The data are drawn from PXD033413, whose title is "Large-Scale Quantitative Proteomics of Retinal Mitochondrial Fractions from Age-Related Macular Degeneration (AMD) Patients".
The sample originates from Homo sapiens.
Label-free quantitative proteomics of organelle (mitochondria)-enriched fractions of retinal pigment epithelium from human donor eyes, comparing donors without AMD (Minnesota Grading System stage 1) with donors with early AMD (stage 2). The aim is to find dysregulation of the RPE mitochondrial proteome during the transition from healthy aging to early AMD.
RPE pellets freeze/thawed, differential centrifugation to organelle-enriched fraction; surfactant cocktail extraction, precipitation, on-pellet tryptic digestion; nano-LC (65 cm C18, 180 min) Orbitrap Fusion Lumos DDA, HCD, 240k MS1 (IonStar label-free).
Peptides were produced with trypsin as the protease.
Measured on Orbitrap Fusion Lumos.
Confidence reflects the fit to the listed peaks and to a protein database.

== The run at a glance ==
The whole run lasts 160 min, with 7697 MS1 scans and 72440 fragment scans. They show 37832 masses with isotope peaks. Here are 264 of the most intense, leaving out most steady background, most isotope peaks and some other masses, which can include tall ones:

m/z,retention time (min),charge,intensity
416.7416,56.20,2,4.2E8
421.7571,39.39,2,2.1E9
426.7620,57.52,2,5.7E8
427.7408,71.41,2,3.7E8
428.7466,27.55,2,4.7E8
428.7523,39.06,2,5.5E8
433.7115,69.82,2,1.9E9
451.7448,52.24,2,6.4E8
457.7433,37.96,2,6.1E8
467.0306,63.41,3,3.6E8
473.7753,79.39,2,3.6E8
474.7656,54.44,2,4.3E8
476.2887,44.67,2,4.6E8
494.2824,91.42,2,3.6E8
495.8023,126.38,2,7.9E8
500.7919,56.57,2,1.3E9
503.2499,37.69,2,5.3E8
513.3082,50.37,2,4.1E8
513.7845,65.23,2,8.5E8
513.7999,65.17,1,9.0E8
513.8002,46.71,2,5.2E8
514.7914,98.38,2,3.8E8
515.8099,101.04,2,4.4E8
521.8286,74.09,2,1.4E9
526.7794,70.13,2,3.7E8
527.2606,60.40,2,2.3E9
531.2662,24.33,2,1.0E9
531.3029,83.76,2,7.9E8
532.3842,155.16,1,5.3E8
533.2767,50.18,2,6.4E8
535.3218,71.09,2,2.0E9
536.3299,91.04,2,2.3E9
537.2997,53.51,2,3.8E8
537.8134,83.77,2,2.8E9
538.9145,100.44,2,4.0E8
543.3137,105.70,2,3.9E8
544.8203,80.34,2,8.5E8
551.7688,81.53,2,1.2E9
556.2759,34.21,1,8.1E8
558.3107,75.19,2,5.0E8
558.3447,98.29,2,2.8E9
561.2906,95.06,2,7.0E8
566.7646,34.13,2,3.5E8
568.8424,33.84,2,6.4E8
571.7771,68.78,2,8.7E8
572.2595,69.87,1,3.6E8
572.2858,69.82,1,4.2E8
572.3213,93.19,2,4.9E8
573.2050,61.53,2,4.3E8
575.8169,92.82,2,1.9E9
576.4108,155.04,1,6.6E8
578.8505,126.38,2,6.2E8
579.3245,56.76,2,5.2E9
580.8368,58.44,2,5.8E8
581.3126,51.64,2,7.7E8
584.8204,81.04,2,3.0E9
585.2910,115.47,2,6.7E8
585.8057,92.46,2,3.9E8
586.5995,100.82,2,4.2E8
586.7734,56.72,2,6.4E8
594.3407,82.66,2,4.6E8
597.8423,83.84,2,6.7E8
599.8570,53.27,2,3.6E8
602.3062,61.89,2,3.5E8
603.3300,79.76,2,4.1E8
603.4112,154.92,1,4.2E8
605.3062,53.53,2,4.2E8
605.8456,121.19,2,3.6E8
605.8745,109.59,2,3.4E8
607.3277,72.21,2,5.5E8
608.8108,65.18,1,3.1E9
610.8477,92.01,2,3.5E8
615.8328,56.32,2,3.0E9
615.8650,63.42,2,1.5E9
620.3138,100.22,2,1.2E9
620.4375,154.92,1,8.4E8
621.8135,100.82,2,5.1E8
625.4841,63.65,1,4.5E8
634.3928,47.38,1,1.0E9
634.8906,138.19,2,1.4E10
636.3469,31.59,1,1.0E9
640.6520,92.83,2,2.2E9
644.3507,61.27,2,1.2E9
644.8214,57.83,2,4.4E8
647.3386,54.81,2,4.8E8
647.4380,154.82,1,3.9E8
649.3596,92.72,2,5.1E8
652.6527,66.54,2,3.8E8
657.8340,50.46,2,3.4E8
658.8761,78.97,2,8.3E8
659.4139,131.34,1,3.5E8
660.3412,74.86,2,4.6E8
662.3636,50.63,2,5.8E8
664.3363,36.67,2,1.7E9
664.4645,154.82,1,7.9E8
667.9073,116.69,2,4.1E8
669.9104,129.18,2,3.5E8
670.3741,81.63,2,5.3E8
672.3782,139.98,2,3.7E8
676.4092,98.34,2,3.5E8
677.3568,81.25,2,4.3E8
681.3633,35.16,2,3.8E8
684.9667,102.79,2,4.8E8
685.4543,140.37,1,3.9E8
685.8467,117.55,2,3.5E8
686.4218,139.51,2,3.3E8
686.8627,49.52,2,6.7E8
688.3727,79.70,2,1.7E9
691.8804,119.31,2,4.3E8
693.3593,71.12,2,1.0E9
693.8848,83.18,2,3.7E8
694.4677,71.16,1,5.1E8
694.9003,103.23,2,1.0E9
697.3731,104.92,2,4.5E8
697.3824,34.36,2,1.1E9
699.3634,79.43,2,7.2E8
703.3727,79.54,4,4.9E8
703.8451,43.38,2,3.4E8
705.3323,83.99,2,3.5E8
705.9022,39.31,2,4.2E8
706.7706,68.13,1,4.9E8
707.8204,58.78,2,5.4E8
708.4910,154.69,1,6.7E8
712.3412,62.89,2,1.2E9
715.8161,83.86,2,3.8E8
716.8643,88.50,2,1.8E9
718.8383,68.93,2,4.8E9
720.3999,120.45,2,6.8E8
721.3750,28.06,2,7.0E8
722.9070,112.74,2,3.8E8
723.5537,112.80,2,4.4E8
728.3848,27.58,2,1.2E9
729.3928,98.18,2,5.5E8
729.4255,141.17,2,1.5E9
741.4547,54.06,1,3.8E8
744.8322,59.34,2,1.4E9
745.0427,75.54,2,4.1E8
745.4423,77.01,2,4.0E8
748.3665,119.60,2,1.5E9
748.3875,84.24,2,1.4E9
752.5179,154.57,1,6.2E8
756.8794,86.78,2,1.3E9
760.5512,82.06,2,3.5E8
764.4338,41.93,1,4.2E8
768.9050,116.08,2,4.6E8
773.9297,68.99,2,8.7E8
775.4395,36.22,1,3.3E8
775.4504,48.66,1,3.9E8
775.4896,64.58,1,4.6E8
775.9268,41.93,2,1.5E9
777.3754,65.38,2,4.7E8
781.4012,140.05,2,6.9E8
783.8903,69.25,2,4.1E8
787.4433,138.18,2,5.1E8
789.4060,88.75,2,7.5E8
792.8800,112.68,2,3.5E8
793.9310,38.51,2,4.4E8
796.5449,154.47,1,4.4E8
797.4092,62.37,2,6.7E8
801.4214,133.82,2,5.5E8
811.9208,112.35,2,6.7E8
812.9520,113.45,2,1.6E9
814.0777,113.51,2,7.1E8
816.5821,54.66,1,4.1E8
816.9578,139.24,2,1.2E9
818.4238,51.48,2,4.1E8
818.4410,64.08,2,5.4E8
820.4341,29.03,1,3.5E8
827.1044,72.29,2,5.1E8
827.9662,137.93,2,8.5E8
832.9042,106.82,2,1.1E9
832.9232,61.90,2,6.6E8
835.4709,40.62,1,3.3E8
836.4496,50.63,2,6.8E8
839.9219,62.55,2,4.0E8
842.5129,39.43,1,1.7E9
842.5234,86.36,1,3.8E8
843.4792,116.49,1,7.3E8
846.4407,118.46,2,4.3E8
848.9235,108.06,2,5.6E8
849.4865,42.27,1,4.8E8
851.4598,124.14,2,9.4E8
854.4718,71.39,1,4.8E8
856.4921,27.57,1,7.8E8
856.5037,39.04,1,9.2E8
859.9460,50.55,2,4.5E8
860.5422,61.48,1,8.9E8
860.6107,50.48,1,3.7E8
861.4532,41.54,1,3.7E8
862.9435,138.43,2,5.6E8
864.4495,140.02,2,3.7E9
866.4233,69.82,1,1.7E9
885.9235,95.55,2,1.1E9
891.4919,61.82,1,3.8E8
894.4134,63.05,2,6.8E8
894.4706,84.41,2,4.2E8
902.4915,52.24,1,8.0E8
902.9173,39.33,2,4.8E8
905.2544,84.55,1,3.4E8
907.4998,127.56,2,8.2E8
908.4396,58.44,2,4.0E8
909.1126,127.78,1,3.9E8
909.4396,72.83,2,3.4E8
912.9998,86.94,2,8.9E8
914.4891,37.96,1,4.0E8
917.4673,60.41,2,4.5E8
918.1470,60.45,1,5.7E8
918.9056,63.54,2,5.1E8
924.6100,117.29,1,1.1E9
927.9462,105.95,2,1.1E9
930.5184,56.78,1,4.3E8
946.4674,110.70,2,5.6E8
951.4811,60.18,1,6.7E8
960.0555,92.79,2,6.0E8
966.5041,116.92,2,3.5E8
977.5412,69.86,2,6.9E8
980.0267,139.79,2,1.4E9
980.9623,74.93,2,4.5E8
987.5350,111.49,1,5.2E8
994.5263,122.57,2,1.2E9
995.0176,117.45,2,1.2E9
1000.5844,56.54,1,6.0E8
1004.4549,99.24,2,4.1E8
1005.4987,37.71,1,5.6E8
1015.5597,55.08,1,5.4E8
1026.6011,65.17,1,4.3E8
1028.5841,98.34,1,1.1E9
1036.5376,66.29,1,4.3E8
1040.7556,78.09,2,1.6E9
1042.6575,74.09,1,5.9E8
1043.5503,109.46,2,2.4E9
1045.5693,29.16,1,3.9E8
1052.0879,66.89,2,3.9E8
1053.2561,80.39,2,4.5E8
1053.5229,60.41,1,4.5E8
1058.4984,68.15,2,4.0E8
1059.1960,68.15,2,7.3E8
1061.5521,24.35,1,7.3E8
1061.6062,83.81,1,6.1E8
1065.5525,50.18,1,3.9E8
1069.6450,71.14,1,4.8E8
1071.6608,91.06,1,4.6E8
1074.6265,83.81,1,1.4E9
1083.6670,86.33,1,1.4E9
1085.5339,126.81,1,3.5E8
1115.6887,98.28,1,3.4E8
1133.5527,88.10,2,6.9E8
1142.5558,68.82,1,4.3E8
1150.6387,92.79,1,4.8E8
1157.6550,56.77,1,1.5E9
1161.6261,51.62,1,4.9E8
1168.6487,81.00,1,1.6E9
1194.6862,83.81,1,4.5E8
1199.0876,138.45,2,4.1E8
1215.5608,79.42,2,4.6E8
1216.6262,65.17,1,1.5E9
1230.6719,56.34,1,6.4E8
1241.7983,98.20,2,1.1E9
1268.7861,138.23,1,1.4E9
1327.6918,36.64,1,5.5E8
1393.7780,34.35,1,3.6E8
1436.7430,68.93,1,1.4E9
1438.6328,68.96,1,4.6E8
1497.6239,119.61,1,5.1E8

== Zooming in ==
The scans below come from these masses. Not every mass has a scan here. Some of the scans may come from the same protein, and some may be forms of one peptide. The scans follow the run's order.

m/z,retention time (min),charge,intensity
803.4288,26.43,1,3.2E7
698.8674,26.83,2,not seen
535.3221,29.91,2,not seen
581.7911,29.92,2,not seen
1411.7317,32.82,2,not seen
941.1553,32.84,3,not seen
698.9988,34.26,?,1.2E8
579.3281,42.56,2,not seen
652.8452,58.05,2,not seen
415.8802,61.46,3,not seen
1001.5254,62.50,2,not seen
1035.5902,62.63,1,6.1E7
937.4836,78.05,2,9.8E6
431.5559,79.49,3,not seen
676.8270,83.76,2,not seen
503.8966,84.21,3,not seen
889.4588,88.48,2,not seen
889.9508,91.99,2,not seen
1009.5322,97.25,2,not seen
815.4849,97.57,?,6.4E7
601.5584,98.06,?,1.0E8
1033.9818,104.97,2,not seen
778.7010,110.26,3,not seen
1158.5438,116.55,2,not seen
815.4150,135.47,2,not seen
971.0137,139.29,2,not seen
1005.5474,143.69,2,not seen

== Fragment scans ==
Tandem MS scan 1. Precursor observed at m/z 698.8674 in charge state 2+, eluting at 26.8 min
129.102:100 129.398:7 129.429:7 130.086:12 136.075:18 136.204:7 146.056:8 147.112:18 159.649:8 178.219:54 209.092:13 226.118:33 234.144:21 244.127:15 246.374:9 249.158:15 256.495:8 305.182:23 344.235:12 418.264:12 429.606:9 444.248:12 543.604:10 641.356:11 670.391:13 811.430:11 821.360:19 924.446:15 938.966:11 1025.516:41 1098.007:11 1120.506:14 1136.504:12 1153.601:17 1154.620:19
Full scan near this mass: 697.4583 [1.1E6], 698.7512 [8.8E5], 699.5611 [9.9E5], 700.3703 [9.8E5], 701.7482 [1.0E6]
Peak annotations: y1 147.11 | y2 234.14 | y3 305.18 | y4 418.26 | y9 1025.52 | y10 1153.60 | y11^2 641.36 | b2 244.13 | y1-18 129.10 | y1-17 130.09 | b2-18 226.12 | a3 344.24 | immonium Y 136.08
Proposed sequence: DKKTDYEVLASK 0.99
Protein: Diacylglycerol kinase epsilon (DGKE, P52429)

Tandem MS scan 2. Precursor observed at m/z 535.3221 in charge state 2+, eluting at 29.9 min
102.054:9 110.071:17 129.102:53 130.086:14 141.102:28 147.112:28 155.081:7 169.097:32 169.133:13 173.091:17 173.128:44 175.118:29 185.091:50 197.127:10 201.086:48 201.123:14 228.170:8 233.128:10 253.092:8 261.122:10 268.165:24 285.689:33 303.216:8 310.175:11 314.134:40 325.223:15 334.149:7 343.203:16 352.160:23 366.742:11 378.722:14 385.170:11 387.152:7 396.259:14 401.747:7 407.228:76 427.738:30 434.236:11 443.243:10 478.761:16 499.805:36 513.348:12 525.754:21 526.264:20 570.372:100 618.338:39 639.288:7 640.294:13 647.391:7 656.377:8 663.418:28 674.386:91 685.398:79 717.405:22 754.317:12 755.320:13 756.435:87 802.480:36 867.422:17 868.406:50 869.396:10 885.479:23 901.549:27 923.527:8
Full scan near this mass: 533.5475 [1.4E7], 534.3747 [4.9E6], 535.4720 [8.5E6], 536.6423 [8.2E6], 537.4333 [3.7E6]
Peak annotations: y1 147.11 | y2 310.18 | y3 407.23 | y6 674.39 | y7 802.48 | y7^2 401.75 | y8 901.55 | y9^2 499.81 | b2 169.10 | b3 268.17 | b4 396.26 | b7 663.42 | b9 923.53 | y1-18 129.10 | y1-17 130.09 | a2 141.10 | int PVK 325.22
Proposed sequence: APVKPGIPYK 0.99
Protein: NAD(P) transhydrogenase, mitochondrial (NNT, Q13423)

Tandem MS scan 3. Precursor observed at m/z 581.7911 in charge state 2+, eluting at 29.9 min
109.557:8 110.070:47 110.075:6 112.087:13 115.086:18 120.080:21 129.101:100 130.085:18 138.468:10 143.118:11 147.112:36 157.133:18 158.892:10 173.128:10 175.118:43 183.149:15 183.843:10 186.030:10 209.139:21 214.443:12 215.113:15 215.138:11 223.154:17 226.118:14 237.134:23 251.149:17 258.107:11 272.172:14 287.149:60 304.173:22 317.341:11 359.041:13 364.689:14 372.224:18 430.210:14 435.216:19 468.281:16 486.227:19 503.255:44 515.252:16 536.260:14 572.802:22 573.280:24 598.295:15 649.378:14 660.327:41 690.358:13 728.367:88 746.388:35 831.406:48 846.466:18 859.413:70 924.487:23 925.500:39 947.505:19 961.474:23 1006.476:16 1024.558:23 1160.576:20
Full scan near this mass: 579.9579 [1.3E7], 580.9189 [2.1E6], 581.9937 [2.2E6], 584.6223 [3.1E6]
Peak annotations: y1 175.12 | y5 503.26 | y7 728.37 | y7^2 364.69 | y8 859.41 | y8^2 430.21 | b2 304.17 | b3 435.22 | b5 660.33 | y2-17 215.11 | y5-17 486.23 | b2-17 287.15 | precursor-17^2 573.28 | immonium R-17 112.09 | immonium F 120.08
Proposed sequence: FRMPQPSSGR 0.90
Protein: Isoform 2 of NADH dehydrogenase [ubiquinone] flavoprotein 3, mitochondrial (NDUFV3, P56181-2) (or a close relative)

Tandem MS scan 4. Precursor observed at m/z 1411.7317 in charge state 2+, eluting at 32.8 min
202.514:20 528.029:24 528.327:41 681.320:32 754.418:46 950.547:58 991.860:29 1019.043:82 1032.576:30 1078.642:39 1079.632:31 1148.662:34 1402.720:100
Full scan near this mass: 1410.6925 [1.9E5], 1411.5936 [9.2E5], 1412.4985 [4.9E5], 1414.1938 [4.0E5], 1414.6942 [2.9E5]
Peak annotations: y4 528.33 | y6 754.42 | y8 950.55 | y9 1078.64 | y19^2 1019.04 | b7-17 681.32 | precursor-17^2 1402.72
Proposed sequence: AEGQLQASPPGAAEGHLEKPVPEPQRK at M+1 0.60; or something unlisted 0.40
Protein: Isoform 2 of NADH dehydrogenase [ubiquinone] flavoprotein 3, mitochondrial (NDUFV3, P56181-2), if the peptide is right

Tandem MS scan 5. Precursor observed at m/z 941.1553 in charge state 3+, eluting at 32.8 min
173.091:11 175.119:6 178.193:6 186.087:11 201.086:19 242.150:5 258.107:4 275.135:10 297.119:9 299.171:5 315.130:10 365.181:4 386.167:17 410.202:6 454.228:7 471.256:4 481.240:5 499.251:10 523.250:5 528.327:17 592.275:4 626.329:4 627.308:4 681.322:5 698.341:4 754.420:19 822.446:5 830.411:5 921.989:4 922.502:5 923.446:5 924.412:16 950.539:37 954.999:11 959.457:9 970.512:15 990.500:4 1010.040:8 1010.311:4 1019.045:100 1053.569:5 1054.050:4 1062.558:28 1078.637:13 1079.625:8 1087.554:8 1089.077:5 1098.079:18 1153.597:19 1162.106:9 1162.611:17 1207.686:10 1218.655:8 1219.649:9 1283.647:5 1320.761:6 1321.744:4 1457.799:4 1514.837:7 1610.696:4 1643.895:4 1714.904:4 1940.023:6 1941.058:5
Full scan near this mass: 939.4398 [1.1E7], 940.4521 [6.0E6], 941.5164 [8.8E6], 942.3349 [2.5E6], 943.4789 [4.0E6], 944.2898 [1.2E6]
Peak annotations: y4 528.33 | y6 754.42 | y8 950.54 | y9 1078.64 | y10 1207.69 | y11 1320.76 | y12 1457.80 | y13 1514.84 | y14 1643.90 | y14^2 822.45 | y15 1714.90 | y17^2 921.99 | y18 1940.02 | y18^2 970.51 | y19^2 1019.05 | y20^2 1062.56 | y21^2 1098.08 | y22^2 1162.11 | y23^2 1218.66 | b2 201.09 | b3 258.11 | b4 386.17 | b5 499.25 | b6 627.31 | b7 698.34 | y19-18^2 1010.04 | y20-18^2 1053.57 | y20-17^2 1054.05 | y21-18^2 1089.08 | y22-17^2 1153.60 | b5-18 481.24 | b7-17 681.32 | a2 173.09 | a5 471.26 | int GQ 186.09 | int QL 242.15 | int EGQ-18 297.12 | int GQL 299.17 | int EGQ 315.13 | int PPGAAE 523.25 | y22^2 iso1 1162.61
Proposed sequence: AEGQLQASPPGAAEGHLEKPVPEPQRK 0.99
Protein: Isoform 2 of NADH dehydrogenase [ubiquinone] flavoprotein 3, mitochondrial (NDUFV3, P56181-2)

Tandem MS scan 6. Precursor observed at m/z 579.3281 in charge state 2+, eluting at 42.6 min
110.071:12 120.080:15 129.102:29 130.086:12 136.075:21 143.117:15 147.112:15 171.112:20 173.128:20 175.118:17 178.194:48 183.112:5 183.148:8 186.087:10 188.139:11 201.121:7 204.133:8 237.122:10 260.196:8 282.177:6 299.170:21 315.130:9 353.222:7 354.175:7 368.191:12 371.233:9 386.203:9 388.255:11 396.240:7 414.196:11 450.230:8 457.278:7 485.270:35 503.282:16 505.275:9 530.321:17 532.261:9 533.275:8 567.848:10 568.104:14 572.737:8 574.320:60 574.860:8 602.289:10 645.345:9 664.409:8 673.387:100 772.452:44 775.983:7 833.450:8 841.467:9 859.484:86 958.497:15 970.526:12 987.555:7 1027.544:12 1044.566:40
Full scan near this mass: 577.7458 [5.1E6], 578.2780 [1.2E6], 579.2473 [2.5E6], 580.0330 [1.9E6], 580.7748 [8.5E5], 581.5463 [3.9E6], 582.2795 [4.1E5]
Peak annotations: y1 147.11 | y2 260.20 | y3 388.26 | y4 503.28 | y5 574.32 | y6 673.39 | y7 772.45 | y8 859.48 | y10 1044.57 | b2 171.11 | b3 299.17 | b4 386.20 | b5 485.27 | y1-18 129.10 | y1-17 130.09 | y9-17 970.53 | y10-17 1027.54 | b4-18 368.19 | a2 143.12 | a5 457.28 | int GQ 186.09 | int ADQ 315.13 | int VADQ 414.20
Proposed sequence: LGQSVVADQLK 0.99
Protein: Adenylate cyclase type 9 (ADCY9, O60503)

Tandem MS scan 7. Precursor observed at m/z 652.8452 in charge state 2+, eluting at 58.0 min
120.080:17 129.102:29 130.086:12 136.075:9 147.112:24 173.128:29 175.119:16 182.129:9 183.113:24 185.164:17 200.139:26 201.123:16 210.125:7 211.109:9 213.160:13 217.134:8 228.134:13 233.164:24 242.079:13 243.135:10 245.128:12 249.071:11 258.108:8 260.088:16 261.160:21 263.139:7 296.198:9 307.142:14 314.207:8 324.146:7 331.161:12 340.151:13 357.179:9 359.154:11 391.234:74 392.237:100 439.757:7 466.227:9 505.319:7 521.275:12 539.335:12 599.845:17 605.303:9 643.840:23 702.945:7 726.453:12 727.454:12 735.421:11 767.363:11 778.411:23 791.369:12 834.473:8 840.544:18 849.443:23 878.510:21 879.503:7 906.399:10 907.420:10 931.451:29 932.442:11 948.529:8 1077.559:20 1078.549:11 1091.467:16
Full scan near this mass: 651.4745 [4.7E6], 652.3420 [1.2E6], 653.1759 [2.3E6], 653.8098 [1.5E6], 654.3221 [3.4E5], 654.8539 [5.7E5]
Peak annotations: y1 147.11 | y2 307.14 | y4 521.28 | y7 778.41 | y8 849.44 | y9 948.53 | y10 1077.56 | b2 228.13 | b3 357.18 | y1-18 129.10 | y1-17 130.09 | b2-18 210.13 | b2-17 211.11 | b3-17 340.15 | a2 200.14 | precursor-18^2 643.84
Proposed sequence: QVEVASGLTLC[Carbamidomethyl]K 0.99
Protein: Cathepsin D (CTSD, P07339)

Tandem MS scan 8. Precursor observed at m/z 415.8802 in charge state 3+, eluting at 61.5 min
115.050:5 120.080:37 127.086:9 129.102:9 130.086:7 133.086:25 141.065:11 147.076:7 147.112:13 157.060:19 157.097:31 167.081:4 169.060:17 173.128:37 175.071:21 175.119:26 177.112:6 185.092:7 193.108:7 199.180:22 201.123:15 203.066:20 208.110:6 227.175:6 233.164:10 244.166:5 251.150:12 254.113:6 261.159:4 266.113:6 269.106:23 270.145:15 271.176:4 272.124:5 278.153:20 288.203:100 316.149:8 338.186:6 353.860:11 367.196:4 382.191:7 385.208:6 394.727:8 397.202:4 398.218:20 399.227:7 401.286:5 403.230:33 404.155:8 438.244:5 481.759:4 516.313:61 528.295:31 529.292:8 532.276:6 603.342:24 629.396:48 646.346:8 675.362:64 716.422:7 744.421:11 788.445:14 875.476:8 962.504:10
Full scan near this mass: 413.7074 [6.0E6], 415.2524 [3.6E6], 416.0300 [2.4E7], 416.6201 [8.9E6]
Peak annotations: y1 147.11 | y2 278.15 | y3^2 208.11 | y4 528.30 | y5 675.36 | y5^2 338.19 | y6 788.45 | y6^2 394.73 | y7 875.48 | y7^2 438.24 | y8 962.50 | y8^2 481.76 | y9^3 353.86 | y1-18 129.10 | y1-17 130.09 | y3-18 397.20 | b2-18 169.06 | b3-18 266.11 | int PSS-18 254.11 | int PSS 272.12 | int IHM 382.19 | int PSSL 385.21 | int FIH 398.22 | int PSSLF 532.28 | immonium F 120.08
Proposed sequence: EGPSSLFIHMK 0.99
Protein: Transmembrane protein 72 (TMEM72, A0PK05)
Likely interfering peptide: SDILDLR, 2+, precursor 416.23. Ions: y1 175.12 | b2 203.07 | y2 288.20 | b3 316.15 | y3 403.23 | y4 516.31 | y5 629.40 | y6 744.42

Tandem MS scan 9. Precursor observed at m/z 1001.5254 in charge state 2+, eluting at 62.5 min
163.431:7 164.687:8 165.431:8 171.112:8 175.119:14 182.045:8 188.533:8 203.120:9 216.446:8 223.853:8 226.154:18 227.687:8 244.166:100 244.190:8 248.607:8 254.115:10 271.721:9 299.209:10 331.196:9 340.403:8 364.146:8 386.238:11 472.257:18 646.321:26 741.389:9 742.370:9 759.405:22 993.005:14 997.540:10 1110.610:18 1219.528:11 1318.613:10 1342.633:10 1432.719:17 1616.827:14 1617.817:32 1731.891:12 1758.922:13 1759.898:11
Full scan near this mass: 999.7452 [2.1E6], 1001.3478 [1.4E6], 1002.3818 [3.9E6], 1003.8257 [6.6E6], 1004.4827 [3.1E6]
Peak annotations: y2 244.17 | y14 1432.72 | y16 1616.83 | b3 299.21 | b4 386.24 | b11 997.54 | b12 1110.61 | b18 1758.92 | y2-18 226.15 | precursor-17^2 993.01
Proposed sequence: KVASPSPSGSVLFTDEGVPK 0.90
Protein: Isoform 2 of NADH dehydrogenase [ubiquinone] flavoprotein 3, mitochondrial (NDUFV3, P56181-2)

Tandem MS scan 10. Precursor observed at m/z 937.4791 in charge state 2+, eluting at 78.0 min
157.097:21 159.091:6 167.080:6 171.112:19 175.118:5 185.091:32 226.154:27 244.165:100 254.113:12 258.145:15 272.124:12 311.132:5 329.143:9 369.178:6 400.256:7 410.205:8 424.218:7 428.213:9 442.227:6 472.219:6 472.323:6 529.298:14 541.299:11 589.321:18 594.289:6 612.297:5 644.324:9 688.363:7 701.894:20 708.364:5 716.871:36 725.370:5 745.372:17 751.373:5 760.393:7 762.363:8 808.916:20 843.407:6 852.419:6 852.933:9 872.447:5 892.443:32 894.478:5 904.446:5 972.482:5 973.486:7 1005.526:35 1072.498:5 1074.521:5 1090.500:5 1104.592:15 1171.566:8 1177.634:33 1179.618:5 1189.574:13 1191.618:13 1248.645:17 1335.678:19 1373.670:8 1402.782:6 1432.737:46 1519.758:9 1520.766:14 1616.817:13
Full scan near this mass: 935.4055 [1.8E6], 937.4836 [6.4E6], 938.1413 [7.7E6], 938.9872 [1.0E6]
Compared with scan 9, this peptide measures about 128.09 Da lighter. Shared peaks include that scan's y2, y14 and y16. Moved by the same mass: that scan's b3 to 171.11 (b2 here), b4 to 258.15 (b3 here).
Peak annotations: y2 244.17 | y4 400.26 | y5 529.30 | y6 644.32 | y7 745.37 | y8 892.44 | y9 1005.53 | y10 1104.59 | y11 1191.62 | y12 1248.65 | y13 1335.68 | y14 1432.74 | y14^2 716.87 | y15 1519.76 | y15^2 760.39 | y16 1616.82 | y16^2 808.92 | y17^2 852.42 | b2 171.11 | b3 258.15 | b5 442.23 | y2-18 226.15 | y14-17^2 708.36 | y15-18^2 751.37 | b5-18 424.22 | int GV 157.10 | int SP-18 167.08 | int SP 185.09 | int SPS-18 254.11 | int SPS 272.12 | int SPSG 329.14 | int SPSP 369.18 | int PSGSV 428.21 | int PSGSVL 541.30 | y15 iso1 1520.77
Proposed sequence: VASPSPSGSVLFTDEGVPK 0.99
Protein: Isoform 2 of NADH dehydrogenase [ubiquinone] flavoprotein 3, mitochondrial (NDUFV3, P56181-2)

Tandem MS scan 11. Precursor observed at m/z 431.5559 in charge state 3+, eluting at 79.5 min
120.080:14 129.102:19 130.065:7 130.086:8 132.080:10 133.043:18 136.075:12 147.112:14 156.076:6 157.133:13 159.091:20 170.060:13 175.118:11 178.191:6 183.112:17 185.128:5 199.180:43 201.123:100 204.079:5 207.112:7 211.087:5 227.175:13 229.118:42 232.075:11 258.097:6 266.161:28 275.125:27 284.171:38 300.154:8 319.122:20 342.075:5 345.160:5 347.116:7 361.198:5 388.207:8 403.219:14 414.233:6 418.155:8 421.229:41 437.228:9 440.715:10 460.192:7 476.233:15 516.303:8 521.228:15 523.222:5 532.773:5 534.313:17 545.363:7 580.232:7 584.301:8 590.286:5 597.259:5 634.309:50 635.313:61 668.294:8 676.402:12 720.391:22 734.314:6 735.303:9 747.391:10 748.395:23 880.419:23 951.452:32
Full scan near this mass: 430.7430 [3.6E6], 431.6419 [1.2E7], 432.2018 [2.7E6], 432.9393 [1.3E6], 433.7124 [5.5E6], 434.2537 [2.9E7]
Peak annotations: y1 147.11 | y2 284.17 | y3 421.23 | y4 534.31 | y5 720.39 | y6 880.42 | y6^2 440.72 | y7 951.45 | y7^2 476.23 | y8^2 532.77 | y9^2 590.29 | b2 229.12 | y1-18 129.10 | y1-17 130.09 | y2-18 266.16 | y3-18 403.22 | y4-18 516.30 | a2 201.12 | int DIA 300.15 | int IAC[Carbamidomethyl] 345.16 | int IHH 388.21 | int AC[Carbamidomethyl]W 418.16 | int WIH 437.23 | int C[Carbamidomethyl]WIH 597.26 | immonium C(cam) 133.04 | immonium W 159.09
Proposed sequence: LDIAC[Carbamidomethyl]WIHHK 0.99
Protein: Cathepsin D (CTSD, P07339)

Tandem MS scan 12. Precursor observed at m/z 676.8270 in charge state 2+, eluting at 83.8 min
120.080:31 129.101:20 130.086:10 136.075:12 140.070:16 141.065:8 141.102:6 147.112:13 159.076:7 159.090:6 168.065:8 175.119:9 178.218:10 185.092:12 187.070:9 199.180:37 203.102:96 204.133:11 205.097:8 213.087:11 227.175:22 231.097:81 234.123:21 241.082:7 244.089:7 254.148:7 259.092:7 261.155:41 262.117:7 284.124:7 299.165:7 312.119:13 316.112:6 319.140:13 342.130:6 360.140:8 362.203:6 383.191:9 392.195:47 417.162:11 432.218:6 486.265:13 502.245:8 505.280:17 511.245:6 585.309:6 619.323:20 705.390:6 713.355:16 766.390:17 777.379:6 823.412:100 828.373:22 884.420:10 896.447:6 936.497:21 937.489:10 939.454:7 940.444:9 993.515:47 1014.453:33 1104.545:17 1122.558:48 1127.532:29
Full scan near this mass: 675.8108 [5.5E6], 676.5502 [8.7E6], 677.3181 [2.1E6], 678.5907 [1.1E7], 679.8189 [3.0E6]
Peak annotations: y1 147.11 | y2 204.13 | y3 261.16 | y4 392.20 | y5 505.28 | y6 619.32 | y7 766.39 | y8 823.41 | y9 936.50 | y10 993.52 | y11 1122.56 | b2 231.10 | b3 360.14 | b4 417.16 | y1-18 129.10 | y1-17 130.09 | y11-18 1104.55 | b2-18 213.09 | b3-18 342.13 | a2 203.10 | int EG-28 159.08 | int EG 187.07 | int GF 205.10 | int FN-28 234.12 | int EE-18 241.08 | int EE 259.09 | int FN 262.12 | int EEG 316.11 | int GFN 319.14 | immonium F 120.08
Proposed sequence: TEEGLGFNIMGGK 0.99
Protein: Protein lin-7 homolog C (LIN7C, Q9NUP9)

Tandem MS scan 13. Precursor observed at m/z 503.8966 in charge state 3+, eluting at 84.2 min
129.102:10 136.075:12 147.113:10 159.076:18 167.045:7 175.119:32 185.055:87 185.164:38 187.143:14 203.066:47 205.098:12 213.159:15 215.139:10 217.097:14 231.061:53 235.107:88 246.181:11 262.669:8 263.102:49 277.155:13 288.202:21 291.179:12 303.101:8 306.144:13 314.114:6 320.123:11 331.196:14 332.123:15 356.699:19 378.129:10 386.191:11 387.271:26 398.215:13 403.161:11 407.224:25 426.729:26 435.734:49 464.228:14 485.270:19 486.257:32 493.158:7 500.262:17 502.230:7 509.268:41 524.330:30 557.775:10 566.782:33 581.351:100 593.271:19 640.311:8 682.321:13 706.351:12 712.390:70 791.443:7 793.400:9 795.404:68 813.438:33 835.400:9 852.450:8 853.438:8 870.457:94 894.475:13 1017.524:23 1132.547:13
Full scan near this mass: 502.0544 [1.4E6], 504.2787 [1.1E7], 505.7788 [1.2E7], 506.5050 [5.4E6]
Peak annotations: y1 175.12 | y2 288.20 | y3 387.27 | y4 524.33 | y4^2 262.67 | y5 581.35 | y5^2 291.18 | y6 712.39 | y6^2 356.70 | y7 813.44 | y7^2 407.22 | y8 870.46 | y8^2 435.73 | y9 1017.52 | y9^2 509.27 | y10 1132.55 | y10^2 566.78 | y11^2 640.31 | b2 231.06 | b3 378.13 | b4 493.16 | y7-18^2 398.22 | y8-18 852.45 | y8-17 853.44 | y8-18^2 426.73 | y9-18^2 500.26 | y10-18^2 557.78 | a2 203.07 | int GT 159.08 | int VI-28 185.16 | int FG 205.10 | int VI 213.16 | int DF-28 235.11 | int DF 263.10 | int FGT 306.14 | int DFG 320.12
Proposed sequence: DDFDFGTMGHVIR 0.99
Protein: NAD(P) transhydrogenase, mitochondrial (NNT, Q13423)

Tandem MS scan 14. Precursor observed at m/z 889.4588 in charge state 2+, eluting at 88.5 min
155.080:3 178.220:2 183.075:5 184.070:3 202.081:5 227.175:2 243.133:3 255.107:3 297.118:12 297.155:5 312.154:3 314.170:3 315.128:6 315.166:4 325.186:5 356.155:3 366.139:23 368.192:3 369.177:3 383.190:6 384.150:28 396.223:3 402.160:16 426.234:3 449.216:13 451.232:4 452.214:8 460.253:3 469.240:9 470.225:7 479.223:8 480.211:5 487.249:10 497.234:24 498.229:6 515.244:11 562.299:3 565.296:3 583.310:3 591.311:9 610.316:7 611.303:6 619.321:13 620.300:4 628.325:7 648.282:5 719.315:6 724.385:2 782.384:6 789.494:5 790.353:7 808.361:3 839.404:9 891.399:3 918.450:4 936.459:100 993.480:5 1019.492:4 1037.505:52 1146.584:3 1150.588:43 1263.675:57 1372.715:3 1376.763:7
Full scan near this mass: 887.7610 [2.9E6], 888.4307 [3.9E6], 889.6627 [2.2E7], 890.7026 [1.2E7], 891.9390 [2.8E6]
Peak annotations: y4 449.22 | y5 562.30 | y6 619.32 | y7 782.38 | y8 839.40 | y9 936.46 | y10 1037.51 | y11 1150.59 | y12 1263.68 | y13 1376.76 | b3 315.13 | b4 402.16 | b5 515.24 | b6 628.33 | y10-18 1019.49 | b2-18 183.08 | b3-18 297.12 | b4-18 384.15 | b5-18 497.23 | b6-18 610.32 | b6-17 611.30 | b7-17 724.39 | a5 487.25 | int PG 155.08 | int NS-18 184.07 | int NS 202.08 | int II 227.18 | int NSI-18 297.16 | int NSI 315.17 | int PGYGLC[Carbamidomethyl] 648.28
Proposed sequence: EANSIIITPGYGLC[Carbamidomethyl]AAK 0.99
Protein: NAD(P) transhydrogenase, mitochondrial (NNT, Q13423)

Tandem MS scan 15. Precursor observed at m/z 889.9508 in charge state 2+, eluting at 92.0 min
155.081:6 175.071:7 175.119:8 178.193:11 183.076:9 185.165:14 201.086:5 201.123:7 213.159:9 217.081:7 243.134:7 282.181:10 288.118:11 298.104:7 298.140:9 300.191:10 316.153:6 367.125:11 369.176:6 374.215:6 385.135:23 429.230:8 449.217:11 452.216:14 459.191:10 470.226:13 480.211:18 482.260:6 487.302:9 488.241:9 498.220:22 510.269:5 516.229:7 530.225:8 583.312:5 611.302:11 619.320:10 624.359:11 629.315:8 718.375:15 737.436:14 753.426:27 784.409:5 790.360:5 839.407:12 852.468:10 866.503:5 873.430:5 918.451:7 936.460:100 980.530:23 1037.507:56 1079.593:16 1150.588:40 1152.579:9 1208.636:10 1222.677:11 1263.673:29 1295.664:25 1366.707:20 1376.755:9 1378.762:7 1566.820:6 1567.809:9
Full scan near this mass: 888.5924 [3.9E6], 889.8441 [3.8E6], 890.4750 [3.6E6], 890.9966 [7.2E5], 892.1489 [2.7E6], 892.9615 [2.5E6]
Against scan 14, the neutral mass is about 0.98 Da heavier. Recurring here: that scan's y4, y6, y8, y9, y10, y11, y12 and y13. Shifted by that mass: that scan's b5 to 516.23, b6 to 629.32.
Peak annotations: y4 449.22 | y6 619.32 | y8 839.41 | y9 936.46 | y10 1037.51 | y11 1150.59 | y12 1263.67 | y13 1376.76 | b2 201.09 | b5 516.23 | b6 629.32 | y2-17 201.12 | b2-18 183.08 | b3-18 298.10 | b4-18 385.14 | b5-18 498.22 | b6-18 611.30 | a3 288.12 | int PG 155.08 | int N[Deamidated]SII 429.23
Proposed sequence: EAN[Deamidated]SIIITPGYGLC[Carbamidomethyl]AAK 0.98
Protein: NAD(P) transhydrogenase, mitochondrial (NNT, Q13423)

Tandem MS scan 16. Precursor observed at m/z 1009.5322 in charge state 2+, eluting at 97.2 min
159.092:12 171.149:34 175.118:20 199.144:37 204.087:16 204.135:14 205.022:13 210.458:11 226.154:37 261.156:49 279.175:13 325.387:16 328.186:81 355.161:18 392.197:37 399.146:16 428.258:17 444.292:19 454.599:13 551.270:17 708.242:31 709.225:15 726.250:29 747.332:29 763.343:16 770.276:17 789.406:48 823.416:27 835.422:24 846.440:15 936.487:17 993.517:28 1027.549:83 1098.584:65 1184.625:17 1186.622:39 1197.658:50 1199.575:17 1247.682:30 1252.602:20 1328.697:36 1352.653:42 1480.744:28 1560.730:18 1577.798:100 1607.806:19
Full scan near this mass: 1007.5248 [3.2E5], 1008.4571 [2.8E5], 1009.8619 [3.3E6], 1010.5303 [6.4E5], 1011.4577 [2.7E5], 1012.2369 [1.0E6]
Compared with scan 12, the neutral mass is about 665.41 Da heavier. Shared peaks include that scan's y2, y3, y4, y8, y9 and y10.
Peak annotations: y2 204.14 | y3 261.16 | y4 392.20 | y8 823.42 | y9 936.49 | y10 993.52 | y13 1352.65 | y14 1480.74 | y15 1577.80 | y15^2 789.41 | b2 199.14 | b3 328.19 | a2 171.15 | int PK 226.15
Proposed sequence: VVELPKTEEGLGFNIMGGK 0.99
Protein: Protein lin-7 homolog C (LIN7C, Q9NUP9)

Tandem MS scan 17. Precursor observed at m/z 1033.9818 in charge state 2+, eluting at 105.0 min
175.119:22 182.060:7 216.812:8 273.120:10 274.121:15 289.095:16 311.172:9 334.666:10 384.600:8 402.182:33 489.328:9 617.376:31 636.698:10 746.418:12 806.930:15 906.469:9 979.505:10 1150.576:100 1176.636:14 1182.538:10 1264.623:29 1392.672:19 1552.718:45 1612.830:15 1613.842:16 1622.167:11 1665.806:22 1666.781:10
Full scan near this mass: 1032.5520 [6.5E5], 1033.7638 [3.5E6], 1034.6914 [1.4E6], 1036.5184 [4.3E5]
Peak annotations: y1 175.12 | y5 617.38 | y6 746.42 | y9 1150.58 | y10 1264.62 | y11 1392.67 | y12 1552.72 | y13 1665.81 | b2 274.12 | b3 402.18 | int C[Carbamidomethyl]Q 289.10
Proposed sequence: LC[Carbamidomethyl]QIC[Carbamidomethyl]QNPFC[Carbamidomethyl]EPVFVR 0.99
Protein: Transforming growth factor-beta receptor-associated protein 1 (TGFBRAP1, Q8WUH2)

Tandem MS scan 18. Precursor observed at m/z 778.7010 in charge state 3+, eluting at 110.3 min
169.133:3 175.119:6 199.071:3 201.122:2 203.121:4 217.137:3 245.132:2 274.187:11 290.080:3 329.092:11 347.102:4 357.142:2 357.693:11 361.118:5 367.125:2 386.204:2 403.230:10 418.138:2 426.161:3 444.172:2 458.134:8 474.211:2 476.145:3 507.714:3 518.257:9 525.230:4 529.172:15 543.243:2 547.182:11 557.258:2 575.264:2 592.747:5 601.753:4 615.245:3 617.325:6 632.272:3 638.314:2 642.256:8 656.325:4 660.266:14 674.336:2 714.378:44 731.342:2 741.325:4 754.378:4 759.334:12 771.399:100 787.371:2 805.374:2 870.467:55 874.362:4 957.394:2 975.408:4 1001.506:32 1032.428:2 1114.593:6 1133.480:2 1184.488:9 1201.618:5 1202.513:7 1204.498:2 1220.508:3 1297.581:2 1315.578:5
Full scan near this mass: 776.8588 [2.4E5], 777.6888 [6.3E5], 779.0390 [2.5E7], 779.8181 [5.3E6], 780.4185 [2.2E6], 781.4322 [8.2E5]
Peak annotations: y1 175.12 | y2 274.19 | y3 403.23 | y4 518.26 | y5 617.33 | y6 714.38 | y6^2 357.69 | y7 771.40 | y7^2 386.20 | y8 870.47 | y9 1001.51 | y10 1114.59 | y11 1201.62 | b3 347.10 | b4 476.15 | b5 547.18 | b6 660.27 | b7 759.33 | b8 874.36 | b9 975.41 | b10 1032.43 | b11 1133.48 | b12 1220.51 | y7-17 754.38 | b3-18 329.09 | b4-18 458.13 | b5-18 529.17 | b6-18 642.26 | b7-18 741.33 | b9-18 957.39 | b13-18 1315.58 | a6 632.27 | a7 731.34 | int SL 201.12 | int LM-28 217.14 | int LM 245.13 | int C[Carbamidomethyl]E 290.08 | int C[Carbamidomethyl]EA 361.12 | int GC[Carbamidomethyl]EA 418.14
Proposed sequence: EGC[Carbamidomethyl]EAIVDTGTSLMVGPVDEVR 0.99
Protein: Cathepsin D (CTSD, P07339)

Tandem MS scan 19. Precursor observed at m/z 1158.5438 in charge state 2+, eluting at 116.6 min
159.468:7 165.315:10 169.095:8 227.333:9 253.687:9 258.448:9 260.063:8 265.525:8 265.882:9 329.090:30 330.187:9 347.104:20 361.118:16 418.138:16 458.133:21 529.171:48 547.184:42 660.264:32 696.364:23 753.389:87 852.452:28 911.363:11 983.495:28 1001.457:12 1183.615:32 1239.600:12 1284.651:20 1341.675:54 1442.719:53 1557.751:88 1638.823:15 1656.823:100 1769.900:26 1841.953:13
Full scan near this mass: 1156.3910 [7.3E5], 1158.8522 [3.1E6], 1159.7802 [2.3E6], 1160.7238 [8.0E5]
Relative to scan 18, the neutral mass is about 18.01 Da lighter. Recurring here: scan 18's b3, b5 and b6. Moved by the same mass: that scan's y6 to 696.36, y7 to 753.39, y8 to 852.45, y9 to 983.50, y11 to 1183.62.
Peak annotations: y6 696.36 | y7 753.39 | y8 852.45 | y9 983.50 | y11 1183.62 | y12 1284.65 | y13 1341.68 | y14 1442.72 | y15 1557.75 | y16 1656.82 | y17 1769.90 | b3 347.10 | b5 547.18 | b6 660.26 | y16-18 1638.82 | b3-18 329.09 | b4-18 458.13 | b5-18 529.17 | int C[Carbamidomethyl]EA 361.12 | int GC[Carbamidomethyl]EA 418.14
Proposed sequence: EGC[Carbamidomethyl]EAIVDTGTSLMVGPVD[Dehydrated]EVR 0.75; or EGC[Carbamidomethyl]EAIVDTGTSLMVGPVDE[Dehydrated]VR 0.05; or something unlisted 0.20
Protein: Cathepsin D (CTSD, P07339)

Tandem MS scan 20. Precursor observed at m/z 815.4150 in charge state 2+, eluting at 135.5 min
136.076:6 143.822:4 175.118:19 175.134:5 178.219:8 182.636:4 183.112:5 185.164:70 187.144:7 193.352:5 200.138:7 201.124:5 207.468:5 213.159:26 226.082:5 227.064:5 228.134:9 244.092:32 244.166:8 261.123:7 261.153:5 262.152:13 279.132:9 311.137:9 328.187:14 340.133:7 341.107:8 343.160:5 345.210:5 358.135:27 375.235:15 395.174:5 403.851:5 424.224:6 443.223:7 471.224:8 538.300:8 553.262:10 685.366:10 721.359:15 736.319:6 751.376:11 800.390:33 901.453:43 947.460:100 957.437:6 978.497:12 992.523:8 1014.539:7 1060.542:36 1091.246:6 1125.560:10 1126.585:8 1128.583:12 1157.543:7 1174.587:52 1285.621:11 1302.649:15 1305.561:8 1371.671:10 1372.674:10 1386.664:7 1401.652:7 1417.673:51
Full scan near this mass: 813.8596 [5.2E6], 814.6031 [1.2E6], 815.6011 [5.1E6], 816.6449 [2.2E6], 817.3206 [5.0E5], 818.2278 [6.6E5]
Peak annotations: y1 175.12 | y2 262.15 | y3 375.24 | y4 538.30 | y5 685.37 | y6 800.39 | y7 947.46 | y8 1060.54 | y9 1174.59 | y10 1302.65 | y11 1417.67 | b2 213.16 | b3 328.19 | y9-17 1157.54 | y10-17 1285.62 | b5-17 553.26 | a2 185.16 | int LS-18 183.11 | int NI-28 200.14 | int LS 201.12 | int NI 228.13 | int DQ 244.09 | int FY 311.14 | int VDQ 343.16 | int DQN 358.14 | int FYL 424.22 | immonium Y 136.08
Proposed sequence: LVDQNIFS[Formyl]FYLSR 0.90
Protein: Cathepsin D (CTSD, P07339)

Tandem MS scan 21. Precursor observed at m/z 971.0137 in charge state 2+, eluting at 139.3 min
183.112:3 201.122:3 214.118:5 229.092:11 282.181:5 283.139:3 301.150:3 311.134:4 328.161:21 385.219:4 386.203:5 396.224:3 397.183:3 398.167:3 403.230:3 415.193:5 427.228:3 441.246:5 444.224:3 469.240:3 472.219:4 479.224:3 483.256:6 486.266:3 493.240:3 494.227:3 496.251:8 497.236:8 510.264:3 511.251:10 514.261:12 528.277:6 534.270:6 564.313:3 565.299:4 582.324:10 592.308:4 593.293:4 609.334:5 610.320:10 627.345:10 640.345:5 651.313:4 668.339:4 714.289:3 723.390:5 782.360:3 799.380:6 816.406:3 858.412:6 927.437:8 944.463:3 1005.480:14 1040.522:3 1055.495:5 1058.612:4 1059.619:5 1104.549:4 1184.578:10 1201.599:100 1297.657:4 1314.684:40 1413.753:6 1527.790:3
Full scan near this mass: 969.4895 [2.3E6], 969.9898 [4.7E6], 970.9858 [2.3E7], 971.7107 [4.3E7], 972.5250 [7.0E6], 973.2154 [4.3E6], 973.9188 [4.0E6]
Peak annotations: y3 403.23 | y4 534.27 | y7 858.41 | y8 1005.48 | y9 1104.55 | y10 1201.60 | y11 1314.68 | y12 1413.75 | y13 1527.79 | b2 201.12 | b5 528.28 | b6 627.35 | y3-18 385.22 | y3-17 386.20 | y10-17 1184.58 | y11-17 1297.66 | b2-18 183.11 | b3-18 282.18 | b4-18 396.22 | b5-18 510.26 | b5-17 511.25 | b6-18 609.33 | b6-17 610.32 | int VN 214.12 | int NN 229.09 | int SVN-18 283.14 | int SVN 301.15 | int VNN 328.16 | int SVNN 415.19 | int VNNV 427.23 | int NNVL 441.25 | int FD[Dehydrated]NL 472.22 | int PVFD[Dehydrated]NL 668.34
Proposed sequence: ISVNNVLPVFD[Dehydrated]NLMQQK 0.85; or something unlisted 0.15
Protein: Cathepsin D (CTSD, P07339)

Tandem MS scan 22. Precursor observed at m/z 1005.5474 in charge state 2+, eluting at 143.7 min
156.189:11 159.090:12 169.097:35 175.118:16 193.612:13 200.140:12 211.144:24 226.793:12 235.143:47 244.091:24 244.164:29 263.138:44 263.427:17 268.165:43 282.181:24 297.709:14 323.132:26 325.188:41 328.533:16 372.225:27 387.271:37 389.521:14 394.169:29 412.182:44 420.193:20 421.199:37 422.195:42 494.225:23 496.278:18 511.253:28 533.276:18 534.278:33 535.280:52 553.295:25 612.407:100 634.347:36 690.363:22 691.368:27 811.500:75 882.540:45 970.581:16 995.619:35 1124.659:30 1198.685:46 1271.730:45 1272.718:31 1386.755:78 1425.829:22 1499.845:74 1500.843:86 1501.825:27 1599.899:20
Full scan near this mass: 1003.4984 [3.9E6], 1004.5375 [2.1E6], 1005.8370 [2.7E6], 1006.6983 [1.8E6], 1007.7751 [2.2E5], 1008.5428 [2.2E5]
Peak annotations: y1 175.12 | y3 387.27 | y7 811.50 | y8 882.54 | y9 995.62 | y10 1124.66 | y11 1271.73 | y12 1386.76 | y13 1499.85 | b2 244.09 | b4 412.18 | b5 511.25 | b3-18 323.13 | b4-18 394.17 | b5-17 494.23 | int PAV 268.17 | int LAP 282.18 | int PAVID 496.28 | y13 iso1 1500.84
Proposed sequence: ENPAVIDFELAPIVDLVR 0.99
Protein: Complement component C6 (C6, P13671)

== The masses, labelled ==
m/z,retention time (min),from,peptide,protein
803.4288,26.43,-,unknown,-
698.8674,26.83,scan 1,DKKTDYEVLASK,DGKE
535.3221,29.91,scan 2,APVKPGIPYK,NNT
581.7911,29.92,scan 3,FRMPQPSSGR,NDUFV3 (or a close relative)
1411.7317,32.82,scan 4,AEGQLQASPPGAAEGHLEKPVPEPQRK at M+1 (uncertain),"NDUFV3, if the peptide is right"
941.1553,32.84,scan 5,AEGQLQASPPGAAEGHLEKPVPEPQRK,NDUFV3
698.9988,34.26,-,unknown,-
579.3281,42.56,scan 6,LGQSVVADQLK,ADCY9
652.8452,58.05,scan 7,QVEVASGLTLC[Carbamidomethyl]K,CTSD
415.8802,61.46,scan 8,EGPSSLFIHMK,TMEM72
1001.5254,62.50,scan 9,KVASPSPSGSVLFTDEGVPK,NDUFV3
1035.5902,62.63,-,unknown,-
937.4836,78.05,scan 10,VASPSPSGSVLFTDEGVPK,NDUFV3
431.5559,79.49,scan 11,LDIAC[Carbamidomethyl]WIHHK,CTSD
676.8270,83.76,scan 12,TEEGLGFNIMGGK,LIN7C
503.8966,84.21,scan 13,DDFDFGTMGHVIR,NNT
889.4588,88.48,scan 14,EANSIIITPGYGLC[Carbamidomethyl]AAK,NNT
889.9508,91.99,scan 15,EAN[Deamidated]SIIITPGYGLC[Carbamidomethyl]AAK,NNT
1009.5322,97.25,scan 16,VVELPKTEEGLGFNIMGGK,LIN7C
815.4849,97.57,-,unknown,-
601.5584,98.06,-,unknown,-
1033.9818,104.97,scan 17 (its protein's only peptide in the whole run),LC[Carbamidomethyl]QIC[Carbamidomethyl]QNPFC[Carbamidomethyl]EPVFVR,TGFBRAP1 (rests on one peptide)
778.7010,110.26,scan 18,EGC[Carbamidomethyl]EAIVDTGTSLMVGPVDEVR,CTSD
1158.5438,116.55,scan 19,EGC[Carbamidomethyl]EAIVDTGTSLMVGPVD[Dehydrated]EVR (site uncertain),CTSD
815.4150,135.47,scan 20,LVDQNIFS[Formyl]FYLSR,CTSD
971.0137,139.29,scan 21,ISVNNVLPVFD[Dehydrated]NLMQQK,CTSD
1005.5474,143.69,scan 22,ENPAVIDFELAPIVDLVR,C6

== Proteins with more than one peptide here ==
- Scans 2, 13, 14 and 15: 3 peptides of NAD(P) transhydrogenase, mitochondrial (NNT, Q13423). These scans cover residues 46-55, 412-424 and 923-939 of its 1086 residues.
- Scans 3, 5, 9 and 10: 4 peptides of Isoform 2 of NADH dehydrogenase [ubiquinone] flavoprotein 3, mitochondrial (NDUFV3, P56181-2). These scans cover residues 95-114, 318-344 and 459-468 of its 473 residues. 1 of the peptides could also come from a close relative. Scan 4 may belong here too.
- Scans 7, 11, 18, 19, 20 and 21: 5 peptides of Cathepsin D (CTSD, P07339). These scans cover residues 113-122, 206-235 and 276-309 of its 412 residues.
- Scans 12 and 16: 2 peptides of Protein lin-7 homolog C (LIN7C, Q9NUP9). These scans cover residues 93-111 of its 197 residues.